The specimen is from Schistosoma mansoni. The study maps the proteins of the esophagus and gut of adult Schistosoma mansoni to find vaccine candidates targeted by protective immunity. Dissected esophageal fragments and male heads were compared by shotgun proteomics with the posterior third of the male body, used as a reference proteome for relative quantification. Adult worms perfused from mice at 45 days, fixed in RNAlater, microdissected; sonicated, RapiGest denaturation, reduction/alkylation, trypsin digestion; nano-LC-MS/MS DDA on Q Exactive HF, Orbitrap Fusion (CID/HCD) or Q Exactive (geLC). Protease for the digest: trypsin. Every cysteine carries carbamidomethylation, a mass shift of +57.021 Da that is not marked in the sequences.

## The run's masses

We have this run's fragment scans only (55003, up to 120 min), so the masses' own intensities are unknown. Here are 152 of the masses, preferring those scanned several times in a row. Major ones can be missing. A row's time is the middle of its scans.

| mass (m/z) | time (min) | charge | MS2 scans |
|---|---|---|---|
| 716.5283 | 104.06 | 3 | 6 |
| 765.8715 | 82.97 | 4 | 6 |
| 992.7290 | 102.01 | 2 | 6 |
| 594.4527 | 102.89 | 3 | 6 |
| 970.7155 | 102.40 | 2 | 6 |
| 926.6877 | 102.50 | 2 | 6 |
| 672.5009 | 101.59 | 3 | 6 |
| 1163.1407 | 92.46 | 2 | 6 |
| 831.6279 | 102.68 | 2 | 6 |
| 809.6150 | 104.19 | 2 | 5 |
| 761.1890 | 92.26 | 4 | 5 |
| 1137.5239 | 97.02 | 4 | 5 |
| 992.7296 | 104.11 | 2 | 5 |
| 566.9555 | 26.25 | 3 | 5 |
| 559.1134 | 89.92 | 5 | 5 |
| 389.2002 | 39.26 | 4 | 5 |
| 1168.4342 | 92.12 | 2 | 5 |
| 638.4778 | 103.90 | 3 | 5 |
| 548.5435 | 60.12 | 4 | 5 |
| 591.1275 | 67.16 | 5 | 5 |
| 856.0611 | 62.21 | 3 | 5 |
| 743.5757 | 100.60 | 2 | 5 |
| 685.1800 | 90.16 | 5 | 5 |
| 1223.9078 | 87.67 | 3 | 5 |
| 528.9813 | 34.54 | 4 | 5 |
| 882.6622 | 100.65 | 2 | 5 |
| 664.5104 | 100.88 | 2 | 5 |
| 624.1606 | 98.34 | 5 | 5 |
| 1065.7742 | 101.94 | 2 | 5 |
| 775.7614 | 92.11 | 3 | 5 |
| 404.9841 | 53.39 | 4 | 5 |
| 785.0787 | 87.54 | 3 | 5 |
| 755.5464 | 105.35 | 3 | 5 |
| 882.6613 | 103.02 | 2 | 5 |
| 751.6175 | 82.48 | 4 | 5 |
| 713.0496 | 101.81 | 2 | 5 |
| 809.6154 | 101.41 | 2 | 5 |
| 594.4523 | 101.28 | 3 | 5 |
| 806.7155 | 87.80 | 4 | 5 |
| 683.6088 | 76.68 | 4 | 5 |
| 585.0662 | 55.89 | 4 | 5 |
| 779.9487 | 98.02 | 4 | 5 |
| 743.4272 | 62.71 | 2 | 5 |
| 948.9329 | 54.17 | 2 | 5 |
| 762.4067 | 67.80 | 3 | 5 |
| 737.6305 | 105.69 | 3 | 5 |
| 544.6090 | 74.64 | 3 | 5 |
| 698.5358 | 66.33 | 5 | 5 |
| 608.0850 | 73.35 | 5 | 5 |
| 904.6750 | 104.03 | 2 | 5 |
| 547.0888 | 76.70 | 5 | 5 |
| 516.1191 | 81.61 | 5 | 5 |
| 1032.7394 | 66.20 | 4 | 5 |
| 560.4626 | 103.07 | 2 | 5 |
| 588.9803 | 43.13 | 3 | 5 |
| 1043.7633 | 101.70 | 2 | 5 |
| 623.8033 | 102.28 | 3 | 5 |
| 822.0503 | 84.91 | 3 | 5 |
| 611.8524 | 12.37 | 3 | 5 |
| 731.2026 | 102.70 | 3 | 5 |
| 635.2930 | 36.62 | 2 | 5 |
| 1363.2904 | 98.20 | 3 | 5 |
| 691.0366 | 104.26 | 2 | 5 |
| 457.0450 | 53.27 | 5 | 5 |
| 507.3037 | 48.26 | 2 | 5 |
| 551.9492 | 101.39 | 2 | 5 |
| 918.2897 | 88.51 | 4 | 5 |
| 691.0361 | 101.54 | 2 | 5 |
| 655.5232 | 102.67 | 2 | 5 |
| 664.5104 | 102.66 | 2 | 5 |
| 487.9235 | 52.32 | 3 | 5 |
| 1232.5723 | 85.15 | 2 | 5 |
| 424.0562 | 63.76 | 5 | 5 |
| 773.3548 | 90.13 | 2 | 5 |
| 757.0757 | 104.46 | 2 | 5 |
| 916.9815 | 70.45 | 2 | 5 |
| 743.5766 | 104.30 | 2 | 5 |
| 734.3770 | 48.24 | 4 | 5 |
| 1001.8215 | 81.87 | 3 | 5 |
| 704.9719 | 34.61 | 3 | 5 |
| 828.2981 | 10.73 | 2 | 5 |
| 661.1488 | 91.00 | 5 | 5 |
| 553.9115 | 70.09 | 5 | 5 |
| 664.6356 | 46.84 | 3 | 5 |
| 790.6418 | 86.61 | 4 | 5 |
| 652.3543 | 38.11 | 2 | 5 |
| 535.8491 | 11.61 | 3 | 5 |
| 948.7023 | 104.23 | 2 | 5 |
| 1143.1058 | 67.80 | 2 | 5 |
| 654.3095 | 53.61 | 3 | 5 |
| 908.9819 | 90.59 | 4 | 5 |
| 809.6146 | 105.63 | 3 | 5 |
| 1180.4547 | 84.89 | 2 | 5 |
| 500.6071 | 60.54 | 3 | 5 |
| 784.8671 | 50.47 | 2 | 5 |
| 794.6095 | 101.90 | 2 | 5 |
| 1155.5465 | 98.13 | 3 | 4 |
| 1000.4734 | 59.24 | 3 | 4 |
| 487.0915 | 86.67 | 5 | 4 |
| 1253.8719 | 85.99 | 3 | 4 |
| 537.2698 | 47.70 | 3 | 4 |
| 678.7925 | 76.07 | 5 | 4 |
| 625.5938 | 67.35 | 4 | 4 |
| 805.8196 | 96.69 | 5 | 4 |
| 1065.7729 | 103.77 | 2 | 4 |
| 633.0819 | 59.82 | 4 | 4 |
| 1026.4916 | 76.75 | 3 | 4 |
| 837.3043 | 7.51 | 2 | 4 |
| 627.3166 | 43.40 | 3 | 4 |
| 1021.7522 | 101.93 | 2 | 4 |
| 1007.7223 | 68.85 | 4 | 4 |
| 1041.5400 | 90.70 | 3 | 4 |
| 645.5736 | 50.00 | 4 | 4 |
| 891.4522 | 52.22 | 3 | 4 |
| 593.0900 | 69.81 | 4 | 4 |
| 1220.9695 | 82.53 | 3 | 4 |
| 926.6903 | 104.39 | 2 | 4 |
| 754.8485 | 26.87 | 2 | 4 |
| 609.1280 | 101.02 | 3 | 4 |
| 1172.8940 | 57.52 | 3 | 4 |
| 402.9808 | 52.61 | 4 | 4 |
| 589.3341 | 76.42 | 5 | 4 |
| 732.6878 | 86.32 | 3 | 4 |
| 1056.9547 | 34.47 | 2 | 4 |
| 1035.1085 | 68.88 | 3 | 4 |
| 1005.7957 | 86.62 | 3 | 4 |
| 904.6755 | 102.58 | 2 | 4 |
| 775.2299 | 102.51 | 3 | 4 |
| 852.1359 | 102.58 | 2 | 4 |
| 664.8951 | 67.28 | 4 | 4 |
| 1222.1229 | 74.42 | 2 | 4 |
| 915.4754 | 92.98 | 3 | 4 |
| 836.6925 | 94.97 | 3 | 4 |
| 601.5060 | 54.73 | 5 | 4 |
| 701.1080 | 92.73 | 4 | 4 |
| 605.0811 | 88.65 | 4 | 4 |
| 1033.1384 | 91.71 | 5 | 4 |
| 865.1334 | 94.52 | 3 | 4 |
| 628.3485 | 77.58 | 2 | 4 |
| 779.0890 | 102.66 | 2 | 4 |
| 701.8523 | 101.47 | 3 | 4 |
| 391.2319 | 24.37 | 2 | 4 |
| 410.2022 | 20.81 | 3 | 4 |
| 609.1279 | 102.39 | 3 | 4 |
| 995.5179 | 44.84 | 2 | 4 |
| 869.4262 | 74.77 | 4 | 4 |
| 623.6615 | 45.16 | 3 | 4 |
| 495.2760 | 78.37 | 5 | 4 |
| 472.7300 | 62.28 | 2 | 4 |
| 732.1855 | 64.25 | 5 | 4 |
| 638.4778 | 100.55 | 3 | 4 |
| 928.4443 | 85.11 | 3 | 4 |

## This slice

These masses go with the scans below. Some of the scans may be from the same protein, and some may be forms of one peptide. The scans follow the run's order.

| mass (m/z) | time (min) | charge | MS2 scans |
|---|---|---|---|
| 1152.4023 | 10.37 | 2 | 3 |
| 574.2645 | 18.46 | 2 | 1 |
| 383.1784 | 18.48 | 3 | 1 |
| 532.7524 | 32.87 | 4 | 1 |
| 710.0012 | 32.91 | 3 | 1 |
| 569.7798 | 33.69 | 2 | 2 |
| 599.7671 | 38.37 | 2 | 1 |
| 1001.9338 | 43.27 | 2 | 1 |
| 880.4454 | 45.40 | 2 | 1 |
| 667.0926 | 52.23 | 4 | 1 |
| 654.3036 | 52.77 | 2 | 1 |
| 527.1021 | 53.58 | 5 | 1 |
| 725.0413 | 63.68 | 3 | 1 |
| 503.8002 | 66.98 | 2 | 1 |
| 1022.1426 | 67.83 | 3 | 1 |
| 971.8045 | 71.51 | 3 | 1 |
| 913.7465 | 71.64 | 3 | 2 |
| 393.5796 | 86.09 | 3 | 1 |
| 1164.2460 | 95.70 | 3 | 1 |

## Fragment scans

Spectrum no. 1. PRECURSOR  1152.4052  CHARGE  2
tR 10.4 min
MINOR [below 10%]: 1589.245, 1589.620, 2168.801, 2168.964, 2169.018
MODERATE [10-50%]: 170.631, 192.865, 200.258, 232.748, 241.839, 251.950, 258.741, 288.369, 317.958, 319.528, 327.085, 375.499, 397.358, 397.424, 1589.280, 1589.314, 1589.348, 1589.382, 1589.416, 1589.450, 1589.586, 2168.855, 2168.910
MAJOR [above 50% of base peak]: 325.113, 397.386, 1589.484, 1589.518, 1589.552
Call: not identified

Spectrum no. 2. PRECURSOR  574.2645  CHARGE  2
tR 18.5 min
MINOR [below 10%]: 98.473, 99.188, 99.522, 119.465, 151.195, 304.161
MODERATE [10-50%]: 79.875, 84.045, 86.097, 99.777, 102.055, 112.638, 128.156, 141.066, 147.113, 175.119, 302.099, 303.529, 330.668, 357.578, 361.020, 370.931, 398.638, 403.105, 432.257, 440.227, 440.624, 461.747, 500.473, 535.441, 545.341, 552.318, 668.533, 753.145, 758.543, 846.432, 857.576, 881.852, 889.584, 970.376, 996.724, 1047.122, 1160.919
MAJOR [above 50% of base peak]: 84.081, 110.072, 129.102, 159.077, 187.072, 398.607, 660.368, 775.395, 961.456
Call: GEDADDLKER
Assignment confidence: very strong, 99%
Peak identities:
84.045,Imm-E-H2O
84.081,Imm-K-NH3
86.097,Imm-L/I
102.055,Imm-E
159.077,a2
175.119,y1
187.072,b2
302.099,b3
304.161,y2
432.257,y3
545.341,y4
660.368,y5
775.395,y6
846.432,y7
961.456,y8

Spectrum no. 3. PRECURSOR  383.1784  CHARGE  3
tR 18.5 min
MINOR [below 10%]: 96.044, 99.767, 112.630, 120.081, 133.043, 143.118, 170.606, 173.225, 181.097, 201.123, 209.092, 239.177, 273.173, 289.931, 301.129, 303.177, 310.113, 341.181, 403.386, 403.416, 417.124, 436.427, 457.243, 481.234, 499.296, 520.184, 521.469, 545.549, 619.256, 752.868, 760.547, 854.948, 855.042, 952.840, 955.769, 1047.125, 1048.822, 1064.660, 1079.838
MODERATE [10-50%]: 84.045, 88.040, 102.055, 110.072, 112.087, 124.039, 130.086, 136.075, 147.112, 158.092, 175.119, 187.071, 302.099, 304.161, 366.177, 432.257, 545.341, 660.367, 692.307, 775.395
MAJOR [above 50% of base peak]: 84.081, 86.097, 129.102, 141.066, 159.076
The same neutral mass as scan 2, in a different charge state and at about the same time. Shared peaks include scan 2's b2, b3, y1, y2, y3, y4, y5 and y6.
Call: GEDADDLKER
Assignment confidence: very strong, 99%
Peak identities:
84.045,Imm-E-H2O
84.081,Imm-K-NH3
86.097,Imm-L/I
88.040,Imm-D
102.055,Imm-E
112.087,Imm-R-NH3
158.092,y1-NH3
159.076,a2
175.119,y1
187.071,b2
273.173,y4 2+
302.099,b3
304.161,y2
417.124,internal DADD
432.257,y3
481.234,y8 2+
545.341,y4
660.367,y5
775.395,y6

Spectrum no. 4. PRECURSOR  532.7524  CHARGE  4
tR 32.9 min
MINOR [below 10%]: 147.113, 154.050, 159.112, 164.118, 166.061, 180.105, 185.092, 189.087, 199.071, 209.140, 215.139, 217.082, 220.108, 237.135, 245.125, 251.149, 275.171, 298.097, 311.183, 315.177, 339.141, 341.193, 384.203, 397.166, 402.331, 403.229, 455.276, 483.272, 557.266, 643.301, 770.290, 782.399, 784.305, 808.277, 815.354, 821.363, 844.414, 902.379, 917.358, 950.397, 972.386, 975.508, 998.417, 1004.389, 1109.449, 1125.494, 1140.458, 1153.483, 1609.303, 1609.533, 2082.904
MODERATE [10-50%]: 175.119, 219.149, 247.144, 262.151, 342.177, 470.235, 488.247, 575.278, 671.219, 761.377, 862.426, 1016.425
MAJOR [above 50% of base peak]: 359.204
Call: VFVHCGDSNHLTSVSEPSR
Assignment confidence: very strong, 99%
Peak identities:
175.119,y1
180.105,y3 2+
185.092,internal PS
189.087,internal TS
199.071,internal SE-H2O
209.140,internal VH-CO
215.139,internal LT
217.082,internal SE
219.149,a2
237.135,internal VH
245.125,y2-NH3
247.144,b2
251.149,internal HL
262.151,y2
298.097,internal HC
339.141,internal SNH
341.193,y3-H2O
342.177,y3-NH3
359.204,y3
384.203,internal FVH
397.166,internal VHC
455.276,a4
470.235,y4-H2O
483.272,b4
488.247,y4
557.266,y5-H2O
575.278,y5
643.301,b5
761.377,y7
815.354,b7
844.414,y8-H2O
862.426,y8
902.379,b8
975.508,y9
998.417,b9-H2O
1016.425,b9
1125.494,a10
1153.483,b10

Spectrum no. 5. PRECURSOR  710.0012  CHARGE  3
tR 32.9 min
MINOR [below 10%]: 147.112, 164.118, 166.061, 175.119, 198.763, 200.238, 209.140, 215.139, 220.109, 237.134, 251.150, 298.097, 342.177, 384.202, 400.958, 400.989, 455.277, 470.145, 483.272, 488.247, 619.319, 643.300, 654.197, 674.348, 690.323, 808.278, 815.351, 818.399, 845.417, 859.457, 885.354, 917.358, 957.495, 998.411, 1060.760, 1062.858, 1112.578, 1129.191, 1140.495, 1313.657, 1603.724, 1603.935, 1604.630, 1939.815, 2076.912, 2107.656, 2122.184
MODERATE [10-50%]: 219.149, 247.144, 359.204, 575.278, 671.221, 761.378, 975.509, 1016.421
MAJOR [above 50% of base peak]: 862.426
The same neutral mass as scan 4, at another charge and at about the same time. Recurring here: scan 4's b9, y1, y3, y4, y5, y7, y8 and y9.
Call: VFVHCGDSNHLTSVSEPSR
Assignment confidence: very strong, 99%
Peak identities:
175.119,y1
209.140,internal VH-CO
215.139,internal LT
219.149,a2
237.134,internal VH
247.144,b2
251.150,internal HL
298.097,internal HC
342.177,y3-NH3
359.204,y3
384.202,internal FVH
455.277,a4
470.145,internal HCGD
483.272,b4
488.247,y4
575.278,y5
643.300,b5
674.348,y6
761.378,y7
815.351,b7
862.426,y8
957.495,y9-H2O
975.509,y9
998.411,b9-H2O
1016.421,b9
1112.578,y10

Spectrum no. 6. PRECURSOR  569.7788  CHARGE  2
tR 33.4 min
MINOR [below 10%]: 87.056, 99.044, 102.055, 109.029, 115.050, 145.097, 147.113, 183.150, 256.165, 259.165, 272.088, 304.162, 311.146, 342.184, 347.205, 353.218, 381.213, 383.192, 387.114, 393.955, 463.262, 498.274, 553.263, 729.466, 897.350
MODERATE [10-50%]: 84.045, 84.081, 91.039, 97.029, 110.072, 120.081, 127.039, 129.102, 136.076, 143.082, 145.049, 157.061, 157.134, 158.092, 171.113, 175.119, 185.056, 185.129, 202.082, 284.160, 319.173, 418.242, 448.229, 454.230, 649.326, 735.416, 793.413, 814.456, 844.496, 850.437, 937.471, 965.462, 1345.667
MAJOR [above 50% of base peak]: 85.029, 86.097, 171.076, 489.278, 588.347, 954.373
Call: SNSDFVAAATR
Assignment confidence: very strong, 99%
Peak identities:
87.056,Imm-N
120.081,Imm-F
158.092,y1-NH3
175.119,y1
185.056,b2-NH3
202.082,b2
272.088,b3-NH3
347.205,y3
387.114,b4-NH3
418.242,y4
489.278,y5
588.347,y6
735.416,y7
850.437,y8
937.471,y9

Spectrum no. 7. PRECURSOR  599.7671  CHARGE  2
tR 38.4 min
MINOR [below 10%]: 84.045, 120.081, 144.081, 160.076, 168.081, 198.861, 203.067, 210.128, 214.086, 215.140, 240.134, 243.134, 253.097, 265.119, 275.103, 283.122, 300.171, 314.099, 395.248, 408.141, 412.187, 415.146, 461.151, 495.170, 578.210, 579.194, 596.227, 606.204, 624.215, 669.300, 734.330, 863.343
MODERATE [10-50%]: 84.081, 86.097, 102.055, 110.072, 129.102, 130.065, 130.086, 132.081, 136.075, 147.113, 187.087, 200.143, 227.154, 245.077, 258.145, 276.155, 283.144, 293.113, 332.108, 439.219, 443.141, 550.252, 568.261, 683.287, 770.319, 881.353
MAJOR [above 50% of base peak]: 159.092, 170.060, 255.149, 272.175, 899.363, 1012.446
Call: WLESDEYEK
Assignment confidence: very strong, 99%
Peak identities:
84.045,Imm-E-H2O
84.081,Imm-K-NH3
86.097,Imm-L/I
102.055,Imm-E
129.102,y1-H2O
130.086,y1-NH3
136.075,Imm-Y
147.113,y1
159.092,Imm-W
203.067,internal SD
215.140,internal LE-CO
243.134,internal LE
245.077,internal DE
258.145,y2-H2O
265.119,internal EY-CO
272.175,a2
275.103,internal EY-H2O
276.155,y2
293.113,internal EY
300.171,b2
314.099,internal ESD-H2O
332.108,internal ESD
408.141,internal DEY
439.219,y3
461.151,internal ESDE
495.170,internal SDEY
550.252,y4-H2O
568.261,y4
683.287,y5
770.319,y6
881.353,y7-H2O
899.363,y7
1012.446,y8

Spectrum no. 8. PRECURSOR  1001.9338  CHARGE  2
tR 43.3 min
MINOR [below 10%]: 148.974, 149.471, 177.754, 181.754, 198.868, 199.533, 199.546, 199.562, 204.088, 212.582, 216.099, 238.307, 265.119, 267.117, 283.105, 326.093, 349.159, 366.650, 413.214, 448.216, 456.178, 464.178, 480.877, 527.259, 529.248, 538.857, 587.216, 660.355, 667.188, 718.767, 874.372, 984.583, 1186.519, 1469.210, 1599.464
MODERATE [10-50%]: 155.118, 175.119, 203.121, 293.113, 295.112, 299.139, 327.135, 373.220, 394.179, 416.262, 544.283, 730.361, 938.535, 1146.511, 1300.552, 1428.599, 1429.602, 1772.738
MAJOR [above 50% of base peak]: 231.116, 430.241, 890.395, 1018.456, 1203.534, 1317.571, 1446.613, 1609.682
Call: VMYYENGQQCWNGPTR
Assignment confidence: very strong, 99%
Peak identities:
175.119,y1
203.121,a2
231.116,b2
265.119,internal YE-CO
267.117,internal MY-CO
293.113,internal YE
295.112,internal MY
299.139,internal YY-CO
327.135,internal YY
373.220,y3
394.179,b3
413.214,y4-NH3
430.241,y4
456.178,internal YYE
464.178,internal YENG
527.259,y5-NH3
544.283,y5
587.216,internal MYYE
730.361,y6
890.395,y7
1018.456,y8
1146.511,y9
1203.534,y10
1300.552,y11-NH3
1317.571,y11
1428.599,y12-H2O
1429.602,y12-NH3
1446.613,y12
1609.682,y13
1772.738,y14

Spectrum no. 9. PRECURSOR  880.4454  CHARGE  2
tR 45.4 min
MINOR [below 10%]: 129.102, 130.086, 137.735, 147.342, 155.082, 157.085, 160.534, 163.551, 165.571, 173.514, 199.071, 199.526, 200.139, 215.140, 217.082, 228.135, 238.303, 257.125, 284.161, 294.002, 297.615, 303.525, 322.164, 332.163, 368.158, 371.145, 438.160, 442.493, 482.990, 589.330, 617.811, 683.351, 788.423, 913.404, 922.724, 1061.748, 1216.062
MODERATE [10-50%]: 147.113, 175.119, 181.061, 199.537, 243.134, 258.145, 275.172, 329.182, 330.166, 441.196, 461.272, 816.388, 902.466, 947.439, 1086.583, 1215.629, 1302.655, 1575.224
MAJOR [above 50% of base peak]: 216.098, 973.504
Call: SQLESELANAQQSVQK
Assignment confidence: very strong, 99%
Peak identities:
129.102,y1-H2O
130.086,y1-NH3
147.113,y1
199.071,b2-NH3
200.139,internal VQ-CO
215.140,internal LE-CO
216.098,b2
217.082,internal ES
228.135,internal VQ
243.134,internal LE
257.125,internal QQ
258.145,y2-NH3
275.172,y2
329.182,b3
330.166,internal LES
441.196,b4-NH3
461.272,y4
589.330,y5
788.423,y7
902.466,y8
973.504,y9
1086.583,y10
1215.629,y11
1302.655,y12

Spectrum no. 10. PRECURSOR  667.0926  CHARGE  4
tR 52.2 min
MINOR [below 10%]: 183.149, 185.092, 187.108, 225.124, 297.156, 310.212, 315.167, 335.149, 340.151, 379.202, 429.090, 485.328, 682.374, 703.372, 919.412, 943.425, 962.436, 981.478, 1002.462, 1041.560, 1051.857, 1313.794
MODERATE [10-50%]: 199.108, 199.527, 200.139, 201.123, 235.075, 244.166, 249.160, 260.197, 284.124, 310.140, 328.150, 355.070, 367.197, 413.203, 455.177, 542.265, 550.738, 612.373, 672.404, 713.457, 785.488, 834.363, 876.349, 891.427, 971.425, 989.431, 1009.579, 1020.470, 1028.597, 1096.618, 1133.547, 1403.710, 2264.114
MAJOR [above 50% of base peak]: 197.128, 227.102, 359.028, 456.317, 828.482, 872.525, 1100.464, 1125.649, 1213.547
Call: [Gln->pyro-Glu]-QLDDELHHEIPETPSIDEKPVIK
Assignment confidence: very strong, 99%
Peak identities:
185.092,internal PS
197.128,a2
199.108,internal TP
201.123,internal SI
225.124,b2
227.102,internal PE
260.197,y2
310.140,internal PET-H2O
310.212,internal PVI
328.150,internal PET
340.151,b3
413.203,internal PSID
455.177,b4
456.317,y4
550.738,b9 2+
713.457,y6
828.482,y7
834.363,b7
943.425,a8
971.425,b8
1028.597,y9
1041.560,y18 2+
1100.464,b9
1125.649,y10
1213.547,b10

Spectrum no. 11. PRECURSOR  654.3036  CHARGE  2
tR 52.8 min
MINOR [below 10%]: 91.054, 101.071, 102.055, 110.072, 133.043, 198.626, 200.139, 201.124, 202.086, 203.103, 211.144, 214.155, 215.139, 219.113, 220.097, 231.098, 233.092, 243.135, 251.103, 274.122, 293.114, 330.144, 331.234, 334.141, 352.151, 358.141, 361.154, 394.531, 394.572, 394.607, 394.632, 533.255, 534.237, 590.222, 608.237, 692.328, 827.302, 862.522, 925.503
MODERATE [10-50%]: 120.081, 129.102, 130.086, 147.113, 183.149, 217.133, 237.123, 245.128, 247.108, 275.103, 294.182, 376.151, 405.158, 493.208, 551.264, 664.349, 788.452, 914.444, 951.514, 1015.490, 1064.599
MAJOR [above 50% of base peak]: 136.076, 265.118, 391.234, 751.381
Call: EYTYSLCPFK
Assignment confidence: very strong, 99%
Peak identities:
102.055,a1
120.081,Imm-F
129.102,y1-H2O
130.086,y1-NH3
133.043,Imm-C(cam)
136.076,Imm-Y
147.113,y1
201.124,internal SL
233.092,internal YS-H2O
251.103,internal YS
265.118,a2
274.122,internal LC
275.103,b2-H2O
293.114,b2
294.182,y2
334.141,internal TYS-H2O
352.151,internal TYS
361.154,internal SLC
376.151,b3-H2O
391.234,y3
405.158,internal CPF
533.255,y4-H2O
534.237,y4-NH3
551.264,y4
664.349,y5
751.381,y6
914.444,y7
1015.490,y8
Apparently also in the isolation window: FPIYTEQVALK, 2+, precursor 654.86. Ions: b2 245.128, y3 331.234, y7 788.452, y8 951.514, y9 1064.599

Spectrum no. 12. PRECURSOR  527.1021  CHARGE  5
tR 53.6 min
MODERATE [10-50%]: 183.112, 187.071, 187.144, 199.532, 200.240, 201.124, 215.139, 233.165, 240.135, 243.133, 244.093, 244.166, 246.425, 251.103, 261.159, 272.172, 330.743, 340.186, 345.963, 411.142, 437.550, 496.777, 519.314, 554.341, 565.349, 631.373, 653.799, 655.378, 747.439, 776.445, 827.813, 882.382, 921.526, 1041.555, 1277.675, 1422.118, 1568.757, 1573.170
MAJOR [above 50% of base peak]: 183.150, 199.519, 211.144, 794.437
Call: no reliable match

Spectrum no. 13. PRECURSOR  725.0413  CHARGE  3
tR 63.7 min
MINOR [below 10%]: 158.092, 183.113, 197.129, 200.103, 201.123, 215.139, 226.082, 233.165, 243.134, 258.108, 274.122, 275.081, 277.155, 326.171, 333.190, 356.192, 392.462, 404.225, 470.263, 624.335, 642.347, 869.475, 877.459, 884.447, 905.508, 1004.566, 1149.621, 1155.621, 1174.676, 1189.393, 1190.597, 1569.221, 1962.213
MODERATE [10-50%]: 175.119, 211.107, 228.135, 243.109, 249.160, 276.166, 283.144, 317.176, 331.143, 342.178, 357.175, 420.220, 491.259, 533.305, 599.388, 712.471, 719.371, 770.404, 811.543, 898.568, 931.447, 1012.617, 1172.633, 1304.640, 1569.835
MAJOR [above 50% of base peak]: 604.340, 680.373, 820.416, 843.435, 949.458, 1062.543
Call: VQELTAQVNQLETDLSQTR
Assignment confidence: very strong, 99%
Peak identities:
158.092,y1-NH3
175.119,y1
197.129,internal LT-H2O
200.103,internal AQ
211.107,b2-NH3
215.139,internal LT
228.135,b2
243.109,internal NQ
243.134,internal EL
258.108,internal QE
276.166,y2
342.178,internal QVN
356.192,internal NQL
357.175,b3
404.225,y3
470.263,b4
491.259,y4
604.340,y5
624.335,b6-H2O
642.347,b6
719.371,y6
770.404,b7
820.416,y7
843.435,y15-H2O 2+
869.475,b8
931.447,y8-H2O
949.458,y8
1062.543,y9
1190.597,y10
1304.640,y11
Apparently also in the isolation window: LSDESYYGDQGLYFISASR, 3+, precursor 724.33. Ions: b2 201.123, y3 333.190, y4 420.220, y5 533.305, y6 680.373

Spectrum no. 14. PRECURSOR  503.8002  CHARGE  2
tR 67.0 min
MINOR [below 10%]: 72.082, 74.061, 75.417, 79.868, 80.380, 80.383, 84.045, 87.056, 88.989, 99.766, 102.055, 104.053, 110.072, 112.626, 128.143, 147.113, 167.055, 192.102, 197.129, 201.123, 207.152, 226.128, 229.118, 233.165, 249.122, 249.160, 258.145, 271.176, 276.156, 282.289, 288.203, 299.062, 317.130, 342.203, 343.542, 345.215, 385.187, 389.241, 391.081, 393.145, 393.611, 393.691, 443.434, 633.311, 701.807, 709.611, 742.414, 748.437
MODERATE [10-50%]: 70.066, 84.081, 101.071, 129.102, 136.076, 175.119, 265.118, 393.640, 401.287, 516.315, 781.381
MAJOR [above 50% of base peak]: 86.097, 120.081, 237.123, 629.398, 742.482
Call: TYILDLLR
Assignment confidence: very strong, 99%
Peak identities:
74.061,a1
86.097,Imm-L/I
136.076,Imm-Y
175.119,y1
201.123,internal LD-CO
229.118,internal LD
237.123,a2
265.118,b2
271.176,y2-NH3
288.203,y2
342.203,internal ILD
401.287,y3
516.315,y4
629.398,y5
742.482,y6

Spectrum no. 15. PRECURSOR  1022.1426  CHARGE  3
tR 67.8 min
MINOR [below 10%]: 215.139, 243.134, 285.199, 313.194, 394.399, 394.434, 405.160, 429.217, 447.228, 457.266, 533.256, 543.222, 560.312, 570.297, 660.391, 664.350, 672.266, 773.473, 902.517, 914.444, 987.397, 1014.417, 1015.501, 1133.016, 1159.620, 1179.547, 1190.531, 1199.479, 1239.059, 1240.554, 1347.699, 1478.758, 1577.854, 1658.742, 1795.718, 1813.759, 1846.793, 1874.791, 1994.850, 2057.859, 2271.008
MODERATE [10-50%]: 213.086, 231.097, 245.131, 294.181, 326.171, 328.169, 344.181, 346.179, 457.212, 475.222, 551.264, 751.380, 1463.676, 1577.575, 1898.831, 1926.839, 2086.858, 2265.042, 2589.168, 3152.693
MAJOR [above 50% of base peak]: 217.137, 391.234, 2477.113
Compared with scan 11, the neutral mass is about 1756.81 Da heavier. Shared peaks include scan 11's y2, y3, y4, y5, y6 and y7.
Call: MLTELPDGCLELNDREYTYSLCPFK
Assignment confidence: very strong, 99%
Peak identities:
213.086,internal PD
215.139,internal LT
217.137,a2
231.097,internal TE
243.134,internal EL
245.131,b2
294.181,y2
326.171,internal LPD
328.169,b3-H2O
344.181,internal LTE
346.179,b3
391.234,y3
405.160,internal CPF
447.228,a4
457.212,b4-H2O
457.266,internal LTEL
475.222,b4
533.256,y4-H2O
543.222,internal PDGCL
551.264,y4
570.297,b5-H2O
664.350,y5
672.266,internal PDGCLE
751.380,y6
914.444,y7
1133.016,y18 2+
1190.531,y19 2+
1239.059,y20 2+
2265.042,y18
2477.113,y20
Apparently also in the isolation window: M[Oxidation]MSGIHQDAPDFIEMSTEQEILETGIK, 3+, precursor 1022.81. Ions: y6 660.391, y7 773.473, y8 902.517, b9 987.397, y10 1159.620, b11 1199.479, y12 1347.699

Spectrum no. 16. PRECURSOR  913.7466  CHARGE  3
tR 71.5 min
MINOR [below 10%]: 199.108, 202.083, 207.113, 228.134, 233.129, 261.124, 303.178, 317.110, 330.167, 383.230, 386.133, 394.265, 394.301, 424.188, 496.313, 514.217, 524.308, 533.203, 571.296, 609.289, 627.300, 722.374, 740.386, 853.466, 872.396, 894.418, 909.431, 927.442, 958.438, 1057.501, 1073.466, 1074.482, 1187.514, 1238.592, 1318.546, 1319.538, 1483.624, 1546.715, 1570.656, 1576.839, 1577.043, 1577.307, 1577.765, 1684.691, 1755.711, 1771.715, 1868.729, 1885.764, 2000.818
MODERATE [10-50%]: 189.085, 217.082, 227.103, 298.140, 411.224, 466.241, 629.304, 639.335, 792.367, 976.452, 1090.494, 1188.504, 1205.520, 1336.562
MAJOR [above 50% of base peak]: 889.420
Call: SEIPEALLDSNSFMDNSPYYYQR
Assignment confidence: very strong, 99%
Peak identities:
189.085,a2
199.108,internal PE-CO
202.083,internal SN
217.082,b2
227.103,internal PE
233.129,internal PY-CO
261.124,internal PY
298.140,internal PEA
303.178,y2
317.110,internal DSN
330.167,b3
411.224,internal IPEA
424.188,internal PYY
466.241,y3
524.308,internal PEALL
609.289,b6-H2O
627.300,b6
629.304,y4
639.335,internal PEALLD
722.374,b7-H2O
740.386,b7
792.367,y5
853.466,b8
872.396,y6-NH3
889.420,y6
958.438,y7-H2O
976.452,y7
1073.466,y8-NH3
1090.494,y8
1187.514,y9-H2O
1188.504,y9-NH3
1205.520,y9
1238.592,b12-H2O
1318.546,y10-H2O
1319.538,y10-NH3
1336.562,y10
1483.624,y11
1570.656,y12
1684.691,y13

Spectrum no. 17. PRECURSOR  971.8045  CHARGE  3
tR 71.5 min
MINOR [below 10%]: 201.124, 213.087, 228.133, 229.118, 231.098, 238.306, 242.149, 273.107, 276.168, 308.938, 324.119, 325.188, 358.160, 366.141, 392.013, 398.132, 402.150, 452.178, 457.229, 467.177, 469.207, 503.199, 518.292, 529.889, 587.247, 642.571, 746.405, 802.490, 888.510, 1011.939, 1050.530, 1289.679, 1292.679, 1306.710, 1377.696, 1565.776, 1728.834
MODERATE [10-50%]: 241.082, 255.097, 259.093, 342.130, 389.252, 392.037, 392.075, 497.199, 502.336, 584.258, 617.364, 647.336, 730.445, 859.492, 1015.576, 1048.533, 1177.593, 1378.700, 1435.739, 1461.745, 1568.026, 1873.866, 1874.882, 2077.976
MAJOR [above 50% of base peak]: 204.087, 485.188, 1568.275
Call: [Acetyl]-TEETVVEEINYEEQYGVLVEENKK
Assignment confidence: strong, 90%
Peak identities:
255.097,b2-H2O
273.107,b2
358.160,internal VEE
389.252,y3
402.150,b3
457.229,internal VVEE
485.188,b4-H2O
503.199,b4
518.292,y4
584.258,b5-H2O
647.336,y5
746.405,y6
859.492,y7
1015.576,y9
1289.679,y11-NH3
1306.710,y11
1435.739,y12

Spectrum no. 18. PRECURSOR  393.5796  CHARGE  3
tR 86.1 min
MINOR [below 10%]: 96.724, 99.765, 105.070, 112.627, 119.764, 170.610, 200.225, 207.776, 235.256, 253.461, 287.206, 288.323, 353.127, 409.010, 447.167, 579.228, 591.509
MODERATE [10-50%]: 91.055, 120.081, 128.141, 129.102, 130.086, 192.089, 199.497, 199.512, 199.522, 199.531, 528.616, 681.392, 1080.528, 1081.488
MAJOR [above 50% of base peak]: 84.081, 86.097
Call: KLSKELPHVK
Assignment confidence: weak, 60%
Competing matches: something unlisted - weak, 40%
Peak identities:
84.081,Imm-K-NH3
86.097,Imm-L/I
129.102,y1-H2O
130.086,y1-NH3

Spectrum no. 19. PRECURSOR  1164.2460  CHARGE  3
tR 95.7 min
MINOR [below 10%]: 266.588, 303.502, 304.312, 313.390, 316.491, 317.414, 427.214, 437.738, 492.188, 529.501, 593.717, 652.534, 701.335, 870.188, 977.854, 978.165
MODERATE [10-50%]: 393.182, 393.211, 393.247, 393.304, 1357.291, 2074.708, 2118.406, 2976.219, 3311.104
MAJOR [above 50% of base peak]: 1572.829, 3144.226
Call: none found

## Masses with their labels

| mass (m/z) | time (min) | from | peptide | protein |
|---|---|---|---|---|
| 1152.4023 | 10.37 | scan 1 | unknown | - |
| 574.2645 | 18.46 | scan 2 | GEDADDLKER | Ribosome-binding protein 1 (Ribosome receptor protein) (MRRp), putative (A0A3Q0KSW7) |
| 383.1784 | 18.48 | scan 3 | GEDADDLKER | Ribosome-binding protein 1 (Ribosome receptor protein) (MRRp), putative (A0A3Q0KSW7) |
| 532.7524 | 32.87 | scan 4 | VFVHCGDSNHLTSVSEPSR | Glucosidase 2 subunit beta (A0A3Q0KLU8) |
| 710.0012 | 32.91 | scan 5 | VFVHCGDSNHLTSVSEPSR | Glucosidase 2 subunit beta (A0A3Q0KLU8) |
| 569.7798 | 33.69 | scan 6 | SNSDFVAAATR | Clu domain-containing protein (A0A5K4FAK0) |
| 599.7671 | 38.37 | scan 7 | WLESDEYEK | Glucosidase 2 subunit beta (A0A3Q0KLU8) |
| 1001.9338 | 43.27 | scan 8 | VMYYENGQQCWNGPTR | Glucosidase 2 subunit beta (A0A3Q0KLU8) |
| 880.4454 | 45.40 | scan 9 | SQLESELANAQQSVQK | Ribosome-binding protein 1 (Ribosome receptor protein) (MRRp), putative (A0A3Q0KSW7) |
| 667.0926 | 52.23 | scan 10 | [Gln->pyro-Glu]-QLDDELHHEIPETPSIDEKPVIK | Glucosidase 2 subunit beta (A0A3Q0KLU8) |
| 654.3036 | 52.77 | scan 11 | EYTYSLCPFK | Glucosidase 2 subunit beta (A0A3Q0KLU8) |
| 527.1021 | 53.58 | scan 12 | unknown | - |
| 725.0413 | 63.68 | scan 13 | VQELTAQVNQLETDLSQTR | Ribosome-binding protein 1 (Ribosome receptor protein) (MRRp), putative (A0A3Q0KSW7) |
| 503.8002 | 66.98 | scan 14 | TYILDLLR | Clu domain-containing protein (A0A5K4FAK0) |
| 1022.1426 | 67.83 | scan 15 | MLTELPDGCLELNDREYTYSLCPFK | Glucosidase 2 subunit beta (A0A3Q0KLU8) |
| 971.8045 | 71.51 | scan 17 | [Acetyl]-TEETVVEEINYEEQYGVLVEENKK | Ribosome-binding protein 1 (Ribosome receptor protein) (MRRp), putative (A0A3Q0KSW7) |
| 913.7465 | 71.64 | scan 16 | SEIPEALLDSNSFMDNSPYYYQR | Glycosyl transferase (C4Q4G9) |
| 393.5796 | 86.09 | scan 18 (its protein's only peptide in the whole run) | KLSKELPHVK (uncertain) | DUF3719 domain-containing protein (A0A5K4F0C9), if the peptide is right (rests on one peptide) |
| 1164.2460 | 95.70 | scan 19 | unknown | - |

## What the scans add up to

- Scans 2, 3, 9, 13 and 17: 4 peptides of Ribosome-binding protein 1 (Ribosome receptor protein) (MRRp), putative (A0A3Q0KSW7). These scans cover residues 2-25, 159-168, 655-670 and 689-707 of its 762 residues.
- Scans 4, 5, 7, 8, 10, 11 and 15: 6 peptides of Glucosidase 2 subunit beta (A0A3Q0KLU8). These scans cover residues 285-307, 325-349, 373-381, 385-400 and 404-422 of its 450 residues.
- Scans 6 and 14: 2 peptides of Clu domain-containing protein (A0A5K4FAK0). These scans cover residues 377-387 and 553-560 of its 1407 residues.